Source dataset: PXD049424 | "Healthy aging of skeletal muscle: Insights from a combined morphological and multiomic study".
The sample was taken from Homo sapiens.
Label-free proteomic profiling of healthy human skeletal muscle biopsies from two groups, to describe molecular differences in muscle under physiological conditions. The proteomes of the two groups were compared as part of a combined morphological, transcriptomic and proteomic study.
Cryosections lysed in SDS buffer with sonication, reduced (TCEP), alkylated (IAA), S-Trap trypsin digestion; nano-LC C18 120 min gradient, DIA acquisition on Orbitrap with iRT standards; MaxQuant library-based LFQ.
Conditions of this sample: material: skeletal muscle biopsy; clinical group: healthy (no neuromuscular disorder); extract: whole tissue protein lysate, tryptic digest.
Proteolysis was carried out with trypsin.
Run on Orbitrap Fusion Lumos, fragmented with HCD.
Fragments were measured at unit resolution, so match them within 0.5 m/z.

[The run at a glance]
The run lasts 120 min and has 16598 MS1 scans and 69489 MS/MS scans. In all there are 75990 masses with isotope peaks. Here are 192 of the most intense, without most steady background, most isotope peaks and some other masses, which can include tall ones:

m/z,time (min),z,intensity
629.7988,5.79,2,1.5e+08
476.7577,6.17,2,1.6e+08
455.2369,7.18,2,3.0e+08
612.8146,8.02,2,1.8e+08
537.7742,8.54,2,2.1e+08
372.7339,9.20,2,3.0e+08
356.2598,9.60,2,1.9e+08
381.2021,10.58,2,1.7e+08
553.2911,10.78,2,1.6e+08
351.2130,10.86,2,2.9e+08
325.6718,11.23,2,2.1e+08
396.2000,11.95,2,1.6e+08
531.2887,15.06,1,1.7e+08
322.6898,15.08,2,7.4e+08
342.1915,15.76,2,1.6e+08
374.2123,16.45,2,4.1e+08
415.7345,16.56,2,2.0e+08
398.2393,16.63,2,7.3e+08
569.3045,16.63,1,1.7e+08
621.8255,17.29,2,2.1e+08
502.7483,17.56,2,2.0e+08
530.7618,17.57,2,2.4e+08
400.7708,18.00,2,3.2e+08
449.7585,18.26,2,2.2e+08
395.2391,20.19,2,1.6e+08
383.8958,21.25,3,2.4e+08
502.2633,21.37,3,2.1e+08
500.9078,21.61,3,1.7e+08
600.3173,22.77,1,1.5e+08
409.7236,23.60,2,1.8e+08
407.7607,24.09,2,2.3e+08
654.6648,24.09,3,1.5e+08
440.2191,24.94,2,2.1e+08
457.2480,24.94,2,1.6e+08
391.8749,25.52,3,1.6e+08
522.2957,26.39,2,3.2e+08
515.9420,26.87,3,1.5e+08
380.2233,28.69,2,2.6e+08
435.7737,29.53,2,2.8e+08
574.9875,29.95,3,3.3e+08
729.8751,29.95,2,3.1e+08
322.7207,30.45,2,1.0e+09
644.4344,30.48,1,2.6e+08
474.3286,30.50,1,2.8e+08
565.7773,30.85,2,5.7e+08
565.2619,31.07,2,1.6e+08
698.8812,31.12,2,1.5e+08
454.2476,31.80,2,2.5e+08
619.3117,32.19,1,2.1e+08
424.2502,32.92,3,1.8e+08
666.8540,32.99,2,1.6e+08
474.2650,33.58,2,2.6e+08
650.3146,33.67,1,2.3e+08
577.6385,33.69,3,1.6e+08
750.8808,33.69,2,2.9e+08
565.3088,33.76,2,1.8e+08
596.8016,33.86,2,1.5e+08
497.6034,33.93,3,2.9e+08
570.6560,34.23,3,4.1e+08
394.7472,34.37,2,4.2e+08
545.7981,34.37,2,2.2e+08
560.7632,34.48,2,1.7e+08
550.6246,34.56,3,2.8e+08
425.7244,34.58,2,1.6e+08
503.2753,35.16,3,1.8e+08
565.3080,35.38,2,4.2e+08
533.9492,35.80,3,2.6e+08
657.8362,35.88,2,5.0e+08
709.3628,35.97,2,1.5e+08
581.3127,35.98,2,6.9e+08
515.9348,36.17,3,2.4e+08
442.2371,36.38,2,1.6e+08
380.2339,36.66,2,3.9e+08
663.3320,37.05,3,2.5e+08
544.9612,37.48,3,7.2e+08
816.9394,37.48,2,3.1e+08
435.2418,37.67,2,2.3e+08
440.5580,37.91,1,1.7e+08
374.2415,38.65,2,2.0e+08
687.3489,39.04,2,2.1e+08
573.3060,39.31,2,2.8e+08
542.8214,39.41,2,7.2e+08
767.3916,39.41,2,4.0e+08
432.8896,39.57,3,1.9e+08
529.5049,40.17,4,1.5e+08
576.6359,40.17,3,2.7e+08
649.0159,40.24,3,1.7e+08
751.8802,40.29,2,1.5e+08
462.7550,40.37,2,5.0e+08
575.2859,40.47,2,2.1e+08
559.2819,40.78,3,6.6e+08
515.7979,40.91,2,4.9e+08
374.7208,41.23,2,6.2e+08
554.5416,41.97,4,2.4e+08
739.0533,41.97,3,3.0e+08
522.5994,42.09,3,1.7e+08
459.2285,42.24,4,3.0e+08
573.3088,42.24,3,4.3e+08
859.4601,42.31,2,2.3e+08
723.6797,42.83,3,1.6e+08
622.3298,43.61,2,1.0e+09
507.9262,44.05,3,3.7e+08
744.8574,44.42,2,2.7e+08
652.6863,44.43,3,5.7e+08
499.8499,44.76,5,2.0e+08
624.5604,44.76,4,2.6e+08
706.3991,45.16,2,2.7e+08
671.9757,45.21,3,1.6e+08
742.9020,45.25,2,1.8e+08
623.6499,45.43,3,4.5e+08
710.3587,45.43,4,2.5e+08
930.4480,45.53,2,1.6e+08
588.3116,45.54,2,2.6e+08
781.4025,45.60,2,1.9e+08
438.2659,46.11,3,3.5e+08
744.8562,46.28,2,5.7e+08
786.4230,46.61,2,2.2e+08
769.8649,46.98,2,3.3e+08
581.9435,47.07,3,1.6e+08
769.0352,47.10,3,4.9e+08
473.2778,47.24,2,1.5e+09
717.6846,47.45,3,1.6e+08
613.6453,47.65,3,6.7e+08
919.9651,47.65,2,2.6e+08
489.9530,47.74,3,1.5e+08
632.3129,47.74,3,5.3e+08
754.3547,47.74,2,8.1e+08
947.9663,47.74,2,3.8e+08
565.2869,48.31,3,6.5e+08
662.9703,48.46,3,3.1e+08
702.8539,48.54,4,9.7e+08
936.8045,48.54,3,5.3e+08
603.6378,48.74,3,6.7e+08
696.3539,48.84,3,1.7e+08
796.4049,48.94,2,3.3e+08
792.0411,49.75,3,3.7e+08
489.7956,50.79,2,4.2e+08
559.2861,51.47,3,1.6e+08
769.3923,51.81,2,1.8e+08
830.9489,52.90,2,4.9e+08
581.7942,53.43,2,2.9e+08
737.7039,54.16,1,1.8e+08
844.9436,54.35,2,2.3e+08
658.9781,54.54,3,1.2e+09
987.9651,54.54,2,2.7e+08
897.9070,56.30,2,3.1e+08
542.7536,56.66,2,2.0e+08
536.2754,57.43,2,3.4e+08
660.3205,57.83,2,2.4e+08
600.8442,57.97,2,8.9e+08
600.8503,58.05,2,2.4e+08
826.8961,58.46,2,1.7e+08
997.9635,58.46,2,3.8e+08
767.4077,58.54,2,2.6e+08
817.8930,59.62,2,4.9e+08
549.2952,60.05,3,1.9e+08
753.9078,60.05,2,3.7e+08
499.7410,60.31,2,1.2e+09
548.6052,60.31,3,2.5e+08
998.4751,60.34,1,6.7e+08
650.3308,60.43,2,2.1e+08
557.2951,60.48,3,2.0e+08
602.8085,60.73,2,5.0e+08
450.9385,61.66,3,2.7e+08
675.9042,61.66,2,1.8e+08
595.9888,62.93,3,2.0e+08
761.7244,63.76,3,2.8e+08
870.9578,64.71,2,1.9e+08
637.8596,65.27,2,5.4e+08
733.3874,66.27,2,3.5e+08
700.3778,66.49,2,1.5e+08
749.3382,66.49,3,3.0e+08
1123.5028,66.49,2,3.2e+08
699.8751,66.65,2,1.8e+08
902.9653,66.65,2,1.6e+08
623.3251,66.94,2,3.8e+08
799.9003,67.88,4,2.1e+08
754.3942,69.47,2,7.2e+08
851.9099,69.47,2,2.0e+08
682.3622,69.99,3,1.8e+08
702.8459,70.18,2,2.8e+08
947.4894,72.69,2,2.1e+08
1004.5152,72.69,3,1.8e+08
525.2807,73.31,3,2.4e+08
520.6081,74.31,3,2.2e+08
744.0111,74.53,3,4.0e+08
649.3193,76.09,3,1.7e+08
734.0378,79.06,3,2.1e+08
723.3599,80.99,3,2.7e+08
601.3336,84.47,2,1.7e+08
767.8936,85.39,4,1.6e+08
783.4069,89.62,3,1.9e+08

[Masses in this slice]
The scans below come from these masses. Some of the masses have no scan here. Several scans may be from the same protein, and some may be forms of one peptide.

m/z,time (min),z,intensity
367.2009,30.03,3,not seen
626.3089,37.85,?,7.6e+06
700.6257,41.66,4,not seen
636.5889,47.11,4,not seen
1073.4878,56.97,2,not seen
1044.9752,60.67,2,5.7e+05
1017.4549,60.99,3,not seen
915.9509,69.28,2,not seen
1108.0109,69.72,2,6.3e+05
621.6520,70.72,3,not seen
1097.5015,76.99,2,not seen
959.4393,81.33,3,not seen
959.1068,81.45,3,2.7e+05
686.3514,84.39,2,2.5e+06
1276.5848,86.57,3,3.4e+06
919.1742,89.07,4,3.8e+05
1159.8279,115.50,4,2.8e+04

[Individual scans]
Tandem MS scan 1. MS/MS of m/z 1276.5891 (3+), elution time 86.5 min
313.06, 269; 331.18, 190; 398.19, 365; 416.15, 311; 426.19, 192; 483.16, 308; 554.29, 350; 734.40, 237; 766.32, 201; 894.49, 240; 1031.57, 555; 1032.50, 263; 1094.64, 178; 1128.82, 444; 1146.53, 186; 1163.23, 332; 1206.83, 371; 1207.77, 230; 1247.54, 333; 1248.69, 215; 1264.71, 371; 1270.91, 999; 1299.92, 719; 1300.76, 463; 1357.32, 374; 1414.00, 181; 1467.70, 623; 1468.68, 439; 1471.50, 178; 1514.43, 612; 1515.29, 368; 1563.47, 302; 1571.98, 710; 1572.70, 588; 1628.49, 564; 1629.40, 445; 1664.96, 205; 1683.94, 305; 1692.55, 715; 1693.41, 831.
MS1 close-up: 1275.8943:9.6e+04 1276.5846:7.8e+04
Peak identities:
766.32  y6
894.49  y7
1031.57  y8
1146.53  y9
1247.54  y10
1467.70  y12
734.40  y12^2+
1094.64  y18^2+
1163.23  y19^2+
1206.83  y20^2+
1299.92  y21^2+
1357.32  y22^2+
1414.00  y23^2+
1514.43  y25^2+
1571.98  y26^2+
1628.49  y27^2+
1692.55  y29^2+
1128.82  y29^3+
331.18  b4
313.06  b4-H2O
426.19  b5-H2O
483.16  b6-H2O
554.29  b7-H2O
1032.50  y8 isotope
1248.69  y10 isotope
1468.68  y12 isotope
Shortlist: {"EGSGIGAIDSNLDWSHNFTNMLGYTDHQFTELTR selected as M+1": "more likely than not", "EGSGIGAIDSN(+0.98)LDWSHNFTNMLGYTDHQFTELTR": "less likely", "EGSGIGAIDSNLDWSHN(+0.98)FTNMLGYTDHQFTELTR": "less likely"}

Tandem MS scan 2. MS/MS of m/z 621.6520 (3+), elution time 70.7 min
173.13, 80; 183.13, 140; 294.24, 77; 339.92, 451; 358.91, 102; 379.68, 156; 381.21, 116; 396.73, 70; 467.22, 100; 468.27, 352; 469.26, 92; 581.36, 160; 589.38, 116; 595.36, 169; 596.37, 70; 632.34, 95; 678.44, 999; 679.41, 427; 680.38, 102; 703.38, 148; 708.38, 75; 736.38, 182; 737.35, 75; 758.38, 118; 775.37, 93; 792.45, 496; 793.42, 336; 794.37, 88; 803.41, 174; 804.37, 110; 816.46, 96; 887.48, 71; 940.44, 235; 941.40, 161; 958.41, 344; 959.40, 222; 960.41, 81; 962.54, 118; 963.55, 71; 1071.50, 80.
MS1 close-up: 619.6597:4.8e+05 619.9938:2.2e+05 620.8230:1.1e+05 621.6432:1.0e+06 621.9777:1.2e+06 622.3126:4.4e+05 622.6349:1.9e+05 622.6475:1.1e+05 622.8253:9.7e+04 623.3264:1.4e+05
Peak identities:
294.24  y2
381.21  y3
468.27  y4
581.36  y5
678.44  y6
339.92  y6^2+
792.45  y7
396.73  y7^2+
962.54  y9
958.41  b8
1071.50  b9
775.37  y7-NH3
887.48  y8-H2O
183.13  b2-H2O
589.38  b5-H2O
736.38  b6-H2O
940.44  b8-H2O
173.13  a2
469.26  y4 isotope
679.41  y6 isotope
941.40  b8-H2O isotope
959.40  b8 isotope
963.55  y9 isotope
Shortlist: {"EAYKDFFGINPISSFK": "almost certain"}

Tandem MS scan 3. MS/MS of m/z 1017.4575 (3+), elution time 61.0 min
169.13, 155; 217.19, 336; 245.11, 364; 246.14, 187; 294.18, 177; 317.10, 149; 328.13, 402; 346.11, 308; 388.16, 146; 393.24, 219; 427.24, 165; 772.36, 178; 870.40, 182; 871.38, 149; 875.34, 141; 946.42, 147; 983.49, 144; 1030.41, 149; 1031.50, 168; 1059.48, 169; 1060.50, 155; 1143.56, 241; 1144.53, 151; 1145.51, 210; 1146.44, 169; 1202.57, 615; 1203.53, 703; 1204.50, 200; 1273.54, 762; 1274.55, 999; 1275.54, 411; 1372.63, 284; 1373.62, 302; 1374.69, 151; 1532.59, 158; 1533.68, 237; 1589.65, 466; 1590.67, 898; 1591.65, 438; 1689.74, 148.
Peak identities:
246.14  y2
393.24  y3
870.40  y7
983.49  y8
1143.56  y10
1202.57  y22^2+
875.34  b7
946.42  b8
1059.48  b9
1031.50  a9
1144.53  y10 isotope
Shortlist: {"MKEEEVEALM(+15.99)AGQEDSNGCINYEAFVK": "highly likely"}

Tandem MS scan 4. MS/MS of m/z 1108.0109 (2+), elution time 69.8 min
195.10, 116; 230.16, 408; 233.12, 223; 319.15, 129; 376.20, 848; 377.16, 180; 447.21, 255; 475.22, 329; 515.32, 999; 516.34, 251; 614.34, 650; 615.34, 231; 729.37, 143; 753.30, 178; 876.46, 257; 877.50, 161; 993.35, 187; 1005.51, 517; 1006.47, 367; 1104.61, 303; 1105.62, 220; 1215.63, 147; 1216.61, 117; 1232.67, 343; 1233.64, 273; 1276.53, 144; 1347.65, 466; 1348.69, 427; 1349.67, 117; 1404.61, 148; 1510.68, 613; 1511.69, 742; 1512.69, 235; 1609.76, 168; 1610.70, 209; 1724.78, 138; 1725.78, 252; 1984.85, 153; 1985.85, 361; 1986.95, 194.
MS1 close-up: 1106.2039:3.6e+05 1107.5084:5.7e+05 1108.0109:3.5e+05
Peak identities:
319.15  y3
515.32  y5
614.34  y6
729.37  y7
876.46  y8
1005.51  y9
1104.61  y10
1233.64  y11
1348.69  y12
1511.69  y13
1610.70  y14
1725.78  y15
1985.85  y17
993.35  y17^2+
230.16  b2
1215.63  y11-H2O
516.34  y5 isotope
615.34  y6 isotope
877.50  y8 isotope
1006.47  y9 isotope
1105.62  y10 isotope
1349.67  y12 isotope
1512.69  y13 isotope
1986.95  y17 isotope
Shortlist: {"TQPYDVYDQ(+0.98)VEFDVPVGSR": "highly likely"}

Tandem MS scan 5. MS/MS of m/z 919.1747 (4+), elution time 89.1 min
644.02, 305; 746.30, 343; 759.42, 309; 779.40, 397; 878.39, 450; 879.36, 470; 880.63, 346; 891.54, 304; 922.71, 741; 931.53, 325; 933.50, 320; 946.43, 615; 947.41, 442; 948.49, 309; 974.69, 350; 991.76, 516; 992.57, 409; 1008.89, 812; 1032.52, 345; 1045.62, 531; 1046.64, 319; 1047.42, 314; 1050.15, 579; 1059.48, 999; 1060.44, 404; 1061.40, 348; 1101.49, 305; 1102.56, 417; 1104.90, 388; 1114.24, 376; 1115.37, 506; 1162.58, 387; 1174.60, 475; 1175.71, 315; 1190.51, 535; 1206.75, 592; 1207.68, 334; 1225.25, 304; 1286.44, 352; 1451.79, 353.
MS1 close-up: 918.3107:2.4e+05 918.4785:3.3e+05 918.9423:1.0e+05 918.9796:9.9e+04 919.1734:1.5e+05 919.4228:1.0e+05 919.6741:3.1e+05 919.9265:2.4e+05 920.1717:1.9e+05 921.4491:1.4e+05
Peak identities:
1045.62  y9
1174.60  y10
1451.79  y12
1114.24  y19^2+
1206.75  y21^2+
746.30  b6
1059.48  b9
1190.51  b10
946.43  b8 or b17^2+
1046.64  y9 isotope
1060.44  b9 isotope
1175.71  y10 isotope
Shortlist: {"MKEEEVEALMAGQEDSNGC(+57.02)INYEAFVKHIMSI selected as M+1": "more likely than not", "MKEEEVEALMAGQEDSN(+0.98)GC(+57.02)INYEAFVKHIMSI": "less likely"}

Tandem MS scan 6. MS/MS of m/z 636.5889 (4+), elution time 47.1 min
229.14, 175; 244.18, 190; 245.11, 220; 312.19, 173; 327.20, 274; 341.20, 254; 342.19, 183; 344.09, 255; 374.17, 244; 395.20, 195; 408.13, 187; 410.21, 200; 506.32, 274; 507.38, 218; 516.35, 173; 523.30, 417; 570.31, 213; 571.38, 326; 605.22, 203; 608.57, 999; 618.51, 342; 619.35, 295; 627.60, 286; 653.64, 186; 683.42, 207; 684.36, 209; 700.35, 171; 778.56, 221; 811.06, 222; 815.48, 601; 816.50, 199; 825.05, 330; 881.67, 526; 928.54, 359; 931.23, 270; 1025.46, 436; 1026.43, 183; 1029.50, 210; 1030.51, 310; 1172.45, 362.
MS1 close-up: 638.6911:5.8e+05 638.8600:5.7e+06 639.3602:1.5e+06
Peak identities:
825.05  y15^2+
881.67  y16^2+
931.23  y17^2+
778.56  y21^3+
811.06  y22^3+
229.14  b4^2+
570.31  b5
683.42  b6
Shortlist: {"LPMDLLVLEDEKHHGAQSAALQK": "highly likely"}

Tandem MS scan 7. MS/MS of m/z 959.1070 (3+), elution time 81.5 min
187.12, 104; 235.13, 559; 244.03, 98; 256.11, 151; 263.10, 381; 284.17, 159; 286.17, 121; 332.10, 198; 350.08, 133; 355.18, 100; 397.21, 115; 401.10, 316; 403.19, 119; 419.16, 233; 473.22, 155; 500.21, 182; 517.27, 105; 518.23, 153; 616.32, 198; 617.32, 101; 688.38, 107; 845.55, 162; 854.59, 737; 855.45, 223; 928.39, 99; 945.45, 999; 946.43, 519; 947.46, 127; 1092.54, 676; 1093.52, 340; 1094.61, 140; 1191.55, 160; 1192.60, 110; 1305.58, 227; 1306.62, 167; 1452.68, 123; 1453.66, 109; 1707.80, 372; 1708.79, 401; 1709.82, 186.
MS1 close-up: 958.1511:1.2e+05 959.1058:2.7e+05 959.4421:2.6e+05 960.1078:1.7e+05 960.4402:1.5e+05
Peak identities:
284.17  y2
397.21  y3
688.38  y5
945.45  y7
473.22  y7^2+
1092.54  y8
1191.55  y9
1305.58  y10
1452.68  y11
1707.80  y14
854.59  y14^2+
263.10  b2
350.08  b3
928.39  y7-NH3
845.55  y14-H2O^2+
332.10  b3-H2O
419.16  b4-H2O
518.23  b5-H2O
235.13  a2
946.43  y7 isotope
1093.52  y8 isotope
1192.60  y9 isotope
1306.62  y10 isotope
1453.66  y11 isotope
1708.79  y14 isotope
Shortlist: {"DFSSVEGVSMEPGTFNVFPC(+57.02)YQLHK": "highly likely"}

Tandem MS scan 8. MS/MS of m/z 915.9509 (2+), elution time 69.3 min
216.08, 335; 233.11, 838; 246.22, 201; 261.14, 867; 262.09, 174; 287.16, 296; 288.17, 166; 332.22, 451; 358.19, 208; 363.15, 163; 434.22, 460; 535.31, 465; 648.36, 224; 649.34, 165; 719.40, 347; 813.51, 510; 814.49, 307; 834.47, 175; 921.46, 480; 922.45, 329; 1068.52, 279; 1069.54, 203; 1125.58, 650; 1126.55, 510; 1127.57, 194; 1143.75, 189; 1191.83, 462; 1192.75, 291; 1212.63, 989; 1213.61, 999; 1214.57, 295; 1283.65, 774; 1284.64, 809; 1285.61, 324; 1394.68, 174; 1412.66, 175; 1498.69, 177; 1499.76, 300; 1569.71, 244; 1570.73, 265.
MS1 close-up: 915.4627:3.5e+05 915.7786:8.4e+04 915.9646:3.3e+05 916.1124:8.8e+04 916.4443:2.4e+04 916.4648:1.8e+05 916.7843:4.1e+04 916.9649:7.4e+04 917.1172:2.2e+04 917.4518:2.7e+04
Peak identities:
246.22  y2
434.22  y4
535.31  y5
648.36  y6
719.40  y7
834.47  y8
921.46  y9
1068.52  y10
1125.58  y11
1212.63  y12
1283.65  y13
1412.66  y14
1499.76  y15
1570.73  y16
261.14  b2
332.22  b3
1394.68  y14-H2O
233.11  a2
922.45  y9 isotope
1069.54  y10 isotope
1126.55  y11 isotope
Shortlist: {"IFASQ(+0.98)ASGFSDALTGMVK": "highly likely", "IFASQASGFSDALTGMVK selected as M+1": "less likely"}
A deamidated peptide is hard to tell from a heavier isotope of the unmodified one.

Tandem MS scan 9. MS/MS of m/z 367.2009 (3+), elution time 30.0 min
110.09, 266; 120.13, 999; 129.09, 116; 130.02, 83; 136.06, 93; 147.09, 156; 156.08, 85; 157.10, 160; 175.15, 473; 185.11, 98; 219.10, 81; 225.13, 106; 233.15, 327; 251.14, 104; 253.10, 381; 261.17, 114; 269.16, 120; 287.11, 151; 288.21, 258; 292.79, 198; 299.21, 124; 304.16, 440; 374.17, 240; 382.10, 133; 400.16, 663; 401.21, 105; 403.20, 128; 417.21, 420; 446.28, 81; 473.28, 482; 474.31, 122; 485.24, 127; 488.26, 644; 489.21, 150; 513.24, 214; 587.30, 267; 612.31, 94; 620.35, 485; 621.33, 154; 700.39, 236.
Peak identities:
175.15  y1
304.16  y2
417.21  y3
488.26  y4
587.30  y5
700.39  y6
400.16  b3
513.24  b4
612.31  b5
157.10  y1-H2O
287.11  y2-NH3
382.10  b3-H2O
110.09  immonium H
120.13  immonium F
401.21  b3 isotope
489.21  y4 isotope
Shortlist: {"FDHLVAIER": "highly likely"}

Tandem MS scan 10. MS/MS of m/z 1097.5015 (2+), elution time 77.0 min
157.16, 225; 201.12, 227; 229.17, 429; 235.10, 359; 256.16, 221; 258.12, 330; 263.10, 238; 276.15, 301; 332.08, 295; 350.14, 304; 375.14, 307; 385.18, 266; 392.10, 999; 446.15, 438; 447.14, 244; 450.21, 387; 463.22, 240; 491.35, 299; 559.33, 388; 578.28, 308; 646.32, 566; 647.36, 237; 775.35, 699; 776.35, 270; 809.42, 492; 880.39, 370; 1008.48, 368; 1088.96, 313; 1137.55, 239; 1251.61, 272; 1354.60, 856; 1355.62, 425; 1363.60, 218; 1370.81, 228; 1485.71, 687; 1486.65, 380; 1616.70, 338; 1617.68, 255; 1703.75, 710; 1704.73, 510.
Peak identities:
276.15  y2
375.14  y3
446.15  y4
559.33  y5
646.32  y6
809.42  y7
880.39  y8
1008.48  y9
1137.55  y10
1251.61  y11
1354.60  y12
1485.71  y13
1616.70  y14
1703.75  y15
229.17  b2
392.10  b3
491.35  b4
578.28  b5
258.12  y2-H2O
201.12  a2
463.22  a4
1088.96  precursor-H2O^2+
647.36  y6 isotope
1355.62  y12 isotope
1486.65  y13 isotope
1617.68  y14 isotope
1704.73  y15 isotope
Shortlist: {"LDYVSMMCNEQAYSLAVEK": "almost certain"}

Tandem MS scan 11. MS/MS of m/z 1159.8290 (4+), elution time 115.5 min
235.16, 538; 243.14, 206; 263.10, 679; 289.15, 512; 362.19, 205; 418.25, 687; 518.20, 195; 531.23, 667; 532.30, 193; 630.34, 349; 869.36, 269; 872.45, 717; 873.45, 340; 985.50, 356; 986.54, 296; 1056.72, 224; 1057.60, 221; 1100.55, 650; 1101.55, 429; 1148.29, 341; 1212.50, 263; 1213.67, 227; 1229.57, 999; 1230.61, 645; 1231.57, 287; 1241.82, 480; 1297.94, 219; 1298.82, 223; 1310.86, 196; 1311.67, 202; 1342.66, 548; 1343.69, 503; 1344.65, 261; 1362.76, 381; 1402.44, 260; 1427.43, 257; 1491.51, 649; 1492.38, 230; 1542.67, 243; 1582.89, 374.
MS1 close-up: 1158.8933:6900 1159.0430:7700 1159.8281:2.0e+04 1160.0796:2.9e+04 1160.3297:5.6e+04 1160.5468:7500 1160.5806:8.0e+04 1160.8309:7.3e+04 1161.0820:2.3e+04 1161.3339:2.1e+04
Peak identities:
289.15  y2
418.25  y3
531.23  y4
630.34  y5
872.45  y7
985.50  y8
1100.55  y9
1229.57  y10
1342.66  y11
1542.67  y13
263.10  b2
362.19  b3
869.36  b7
1241.82  b20^2+
1297.94  b21^2+
1491.51  b24^2+
518.20  b5-H2O
235.16  a2
1212.50  y10-NH3 or b30-NH3^3+
532.30  y4 isotope
873.45  y7 isotope
1101.55  y9 isotope
1230.61  y10 isotope
1343.69  y11 isotope
Shortlist: {"VYVSSFWPQEYKPDTHQELFLQEEISLLEDLNQVIENR": "highly likely"}

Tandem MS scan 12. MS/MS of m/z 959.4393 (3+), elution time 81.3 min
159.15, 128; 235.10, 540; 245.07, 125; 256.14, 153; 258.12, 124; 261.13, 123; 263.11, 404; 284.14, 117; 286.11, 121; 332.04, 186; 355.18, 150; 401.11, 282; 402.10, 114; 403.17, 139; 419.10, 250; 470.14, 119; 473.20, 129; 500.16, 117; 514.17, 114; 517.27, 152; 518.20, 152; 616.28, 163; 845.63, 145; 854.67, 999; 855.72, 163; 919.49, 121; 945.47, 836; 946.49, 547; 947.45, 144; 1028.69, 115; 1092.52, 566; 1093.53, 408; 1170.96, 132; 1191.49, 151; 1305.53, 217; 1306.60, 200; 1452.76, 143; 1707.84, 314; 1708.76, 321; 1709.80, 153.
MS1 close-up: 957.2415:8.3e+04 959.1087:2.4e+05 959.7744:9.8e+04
Relative to scan 7, this peptide measures about 1.00 Da heavier. Recurring here: that scan's b2, y2, y7, y7^2+, y8, y9 and y14^2+.
Peak identities:
284.14  y2
945.47  y7
473.20  y7^2+
1092.52  y8
1191.49  y9
1306.60  y10
854.67  y14^2+
919.49  y15^2+
1028.69  y17^2+
1170.96  y20^2+
263.11  b2
245.07  b2-H2O
332.04  b3-H2O
419.10  b4-H2O
518.20  b5-H2O
235.10  a2
946.49  y7 isotope
1093.53  y8 isotope
Shortlist: {"DFSSVEGVSMEPGTFN(+0.98)VFPC(+57.02)YQLHK": "about even", "DFSSVEGVSMEPGTFNVFPC(+57.02)YQLHK selected as M+1": "less likely"}
A deamidated peptide is hard to tell from a heavier isotope of the unmodified one.

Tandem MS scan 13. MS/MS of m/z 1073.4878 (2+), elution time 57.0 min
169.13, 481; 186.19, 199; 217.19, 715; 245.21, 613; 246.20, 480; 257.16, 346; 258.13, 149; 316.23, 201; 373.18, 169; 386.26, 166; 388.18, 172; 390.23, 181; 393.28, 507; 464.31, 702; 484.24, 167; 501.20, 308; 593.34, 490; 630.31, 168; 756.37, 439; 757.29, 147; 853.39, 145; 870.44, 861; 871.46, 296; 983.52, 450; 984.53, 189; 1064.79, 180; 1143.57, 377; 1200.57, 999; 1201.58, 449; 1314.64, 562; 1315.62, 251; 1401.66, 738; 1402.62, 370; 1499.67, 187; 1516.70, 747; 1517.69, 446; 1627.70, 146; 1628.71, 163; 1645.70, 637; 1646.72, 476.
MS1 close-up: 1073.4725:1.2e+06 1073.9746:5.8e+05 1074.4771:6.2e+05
Relative to scan 3, this peptide measures about 904.39 Da lighter. Shared peaks include that scan's y3, y7 and y8.
Peak identities:
393.28  y3
464.31  y4
593.34  y5
756.37  y6
870.44  y7
983.52  y8
1143.57  y9
1200.57  y10
1314.64  y11
1401.66  y12
1516.70  y13
1645.70  y14
245.21  b2
316.23  b3
373.18  b4
501.20  b5
630.31  b6
853.39  y7-NH3
1499.67  y13-NH3
1627.70  y14-H2O
1628.71  y14-NH3
484.24  b5-NH3
217.19  a2
1064.79  precursor-H2O^2+
757.29  y6 isotope
871.46  y7 isotope
984.53  y8 isotope
1201.58  y10 isotope
1315.62  y11 isotope
1402.62  y12 isotope
1517.69  y13 isotope
1646.72  y14 isotope
Shortlist: {"LMAGQEDSNGC(+57.02)INYEAFVK": "almost certain"}

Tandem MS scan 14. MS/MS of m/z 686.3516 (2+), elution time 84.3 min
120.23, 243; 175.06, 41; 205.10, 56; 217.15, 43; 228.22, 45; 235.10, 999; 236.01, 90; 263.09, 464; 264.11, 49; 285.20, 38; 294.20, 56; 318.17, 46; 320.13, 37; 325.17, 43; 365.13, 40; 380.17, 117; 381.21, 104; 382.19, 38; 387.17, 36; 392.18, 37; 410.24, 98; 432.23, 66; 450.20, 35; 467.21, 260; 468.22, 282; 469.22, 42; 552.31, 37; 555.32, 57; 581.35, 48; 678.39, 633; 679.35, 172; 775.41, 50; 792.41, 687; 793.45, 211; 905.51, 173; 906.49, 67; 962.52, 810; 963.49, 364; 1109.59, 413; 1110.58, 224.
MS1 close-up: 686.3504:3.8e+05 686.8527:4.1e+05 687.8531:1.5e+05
Compared with scan 2, this peptide measures about 491.25 Da lighter. The peaks in common include that scan's y2, y3, y4, y5, y6, y7 and y9. Moved by the same mass: that scan's b8 to 467.21 (b4 here).
Peak identities:
294.20  y2
381.21  y3
468.22  y4
581.35  y5
678.39  y6
792.41  y7
905.51  y8
962.52  y9
1109.59  y10
555.32  y10^2+
263.09  b2
410.24  b3
467.21  b4
775.41  y7-NH3
392.18  b3-H2O
235.10  a2
552.31  a5
120.23  immonium F
469.22  y4 isotope
679.35  y6 isotope
793.45  y7 isotope
906.49  y8 isotope
963.49  y9 isotope
1110.58  y10 isotope
Shortlist: {"DFFGINPISSFK": "almost certain"}

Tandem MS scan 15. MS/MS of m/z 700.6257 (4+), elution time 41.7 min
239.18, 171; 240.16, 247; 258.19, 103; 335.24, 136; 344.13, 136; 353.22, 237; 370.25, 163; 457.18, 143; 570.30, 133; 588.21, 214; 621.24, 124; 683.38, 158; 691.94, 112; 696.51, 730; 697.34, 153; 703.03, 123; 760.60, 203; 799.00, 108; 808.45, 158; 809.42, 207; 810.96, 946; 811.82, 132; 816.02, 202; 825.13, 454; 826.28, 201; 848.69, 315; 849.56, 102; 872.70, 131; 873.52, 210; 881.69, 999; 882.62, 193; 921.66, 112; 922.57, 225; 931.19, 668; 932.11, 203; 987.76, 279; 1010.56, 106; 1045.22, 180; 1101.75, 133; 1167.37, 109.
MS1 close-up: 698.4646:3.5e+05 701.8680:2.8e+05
Relative to scan 6, the neutral mass is about 256.15 Da heavier. Recurring here: scan 6's y15^2+, y16^2+, y17^2+ and y22^3+.
Peak identities:
873.52  y9
1010.56  y10
703.03  y13^2+
760.60  y14^2+
825.13  y15^2+
881.69  y16^2+
588.21  y16^3+
931.19  y17^2+
621.24  y17^3+
987.76  y18^2+
1101.75  y20^2+
1167.37  y21^2+
810.96  y22^3+
848.69  y23^3+
370.25  b3
239.18  b2-H2O
240.16  b2-NH3
353.22  b3-NH3
808.45  b7-H2O
809.42  b7-NH3
570.30  a5
Shortlist: {"QKLPMDLLVLEDEKHHGAQSAALQK": "almost certain"}

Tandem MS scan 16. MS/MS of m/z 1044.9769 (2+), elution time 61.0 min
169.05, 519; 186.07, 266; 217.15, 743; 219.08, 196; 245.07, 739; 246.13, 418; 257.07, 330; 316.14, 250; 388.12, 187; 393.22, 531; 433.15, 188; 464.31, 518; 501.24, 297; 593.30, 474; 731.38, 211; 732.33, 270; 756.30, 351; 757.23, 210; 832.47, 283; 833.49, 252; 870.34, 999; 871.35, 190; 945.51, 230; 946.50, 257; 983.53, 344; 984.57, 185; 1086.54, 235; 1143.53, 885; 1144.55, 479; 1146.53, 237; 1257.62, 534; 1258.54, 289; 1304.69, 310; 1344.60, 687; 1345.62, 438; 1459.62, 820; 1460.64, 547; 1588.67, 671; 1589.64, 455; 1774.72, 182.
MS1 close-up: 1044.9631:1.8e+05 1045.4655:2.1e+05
Against scan 13, this peptide measures about 57.02 Da lighter. Recurring here: scan 13's b3, b5, y3, y4, y5, y6, y7 and y8. Moved by the same mass: scan 13's y9 to 1086.54, y10 to 1143.53, y11 to 1257.62, y12 to 1344.60, y13 to 1459.62.
Peak identities:
393.22  y3
464.31  y4
593.30  y5
756.30  y6
870.34  y7
983.53  y8
1086.54  y9
1143.53  y10
1257.62  y11
1344.60  y12
1459.62  y13
1588.67  y14
245.07  b2
316.14  b3
501.24  b5
832.47  b8
946.50  b9
217.15  a2
757.23  y6 isotope
871.35  y7 isotope
984.57  y8 isotope
1144.55  y10 isotope
1258.54  y11 isotope
1345.62  y12 isotope
1460.64  y13 isotope
1589.64  y14 isotope
Shortlist: {"LMAGQEDSNGCINYEAFVK": "almost certain"}

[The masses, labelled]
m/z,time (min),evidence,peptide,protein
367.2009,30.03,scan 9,FDHLVAIER,DGLUCY
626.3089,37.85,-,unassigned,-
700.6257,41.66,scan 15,QKLPMDLLVLEDEKHHGAQSAALQK,ANKRD2
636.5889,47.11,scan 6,LPMDLLVLEDEKHHGAQSAALQK,ANKRD2
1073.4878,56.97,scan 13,LMAGQEDSNGC(+57.02)INYEAFVK,MYL1 (or a close relative)
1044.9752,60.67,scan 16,LMAGQEDSNGCINYEAFVK,MYL1 (or a close relative)
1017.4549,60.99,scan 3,MKEEEVEALM(+15.99)AGQEDSNGCINYEAFVK,MYL1
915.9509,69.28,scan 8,IFASQ(+0.98)ASGFSDALTGMVK,COL14A1
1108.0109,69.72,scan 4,TQPYDVYDQ(+0.98)VEFDVPVGSR,NDUFS2
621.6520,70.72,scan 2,EAYKDFFGINPISSFK,SRL
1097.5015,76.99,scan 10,LDYVSMMCNEQAYSLAVEK,NDUFS2
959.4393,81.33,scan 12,DFSSVEGVSMEPGTFN(+0.98)VFPC(+57.02)YQLHK (uncertain),"COL14A1, if the peptide is right"
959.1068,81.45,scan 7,DFSSVEGVSMEPGTFNVFPC(+57.02)YQLHK,COL14A1
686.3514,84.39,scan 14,DFFGINPISSFK,SRL
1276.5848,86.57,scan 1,EGSGIGAIDSNLDWSHNFTNMLGYTDHQFTELTR selected as M+1 (modification uncertain),CS
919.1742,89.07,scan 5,MKEEEVEALMAGQEDSNGC(+57.02)INYEAFVKHIMSI selected as M+1 (modification uncertain),MYL1
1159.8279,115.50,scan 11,VYVSSFWPQEYKPDTHQELFLQEEISLLEDLNQVIENR,SRL

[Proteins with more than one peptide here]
- Scans 2, 11 and 14: 3 peptides of Sarcalumenin (SRL, Q86TD4). These scans cover residues 288-325 and 399-414 of its 473 residues.
- Scans 3, 5, 13 and 16: 3 peptides of Myosin light chain 1/3, skeletal muscle isoform (MYL1, P05976). These scans cover residues 163-194 of its 194 residues. 1 of the peptides could also come from a close relative.
- Scans 4 and 10: 2 peptides of NADH dehydrogenase [ubiquinone] iron-sulfur protein 2, mitochondrial (NDUFS2, O75306). These scans cover residues 139-157 and 305-323 of its 463 residues.
- Scans 6 and 15: 2 peptides of Ankyrin repeat domain-containing protein 2 (ANKRD2, Q9GZV1). These scans cover residues 64-88 of its 360 residues.
- Scans 7 and 8: 2 peptides of Collagen alpha-1(XIV) chain (COL14A1, Q05707). These scans cover residues 899-916 and 1242-1266 of its 1796 residues. Scan 12 may belong here too.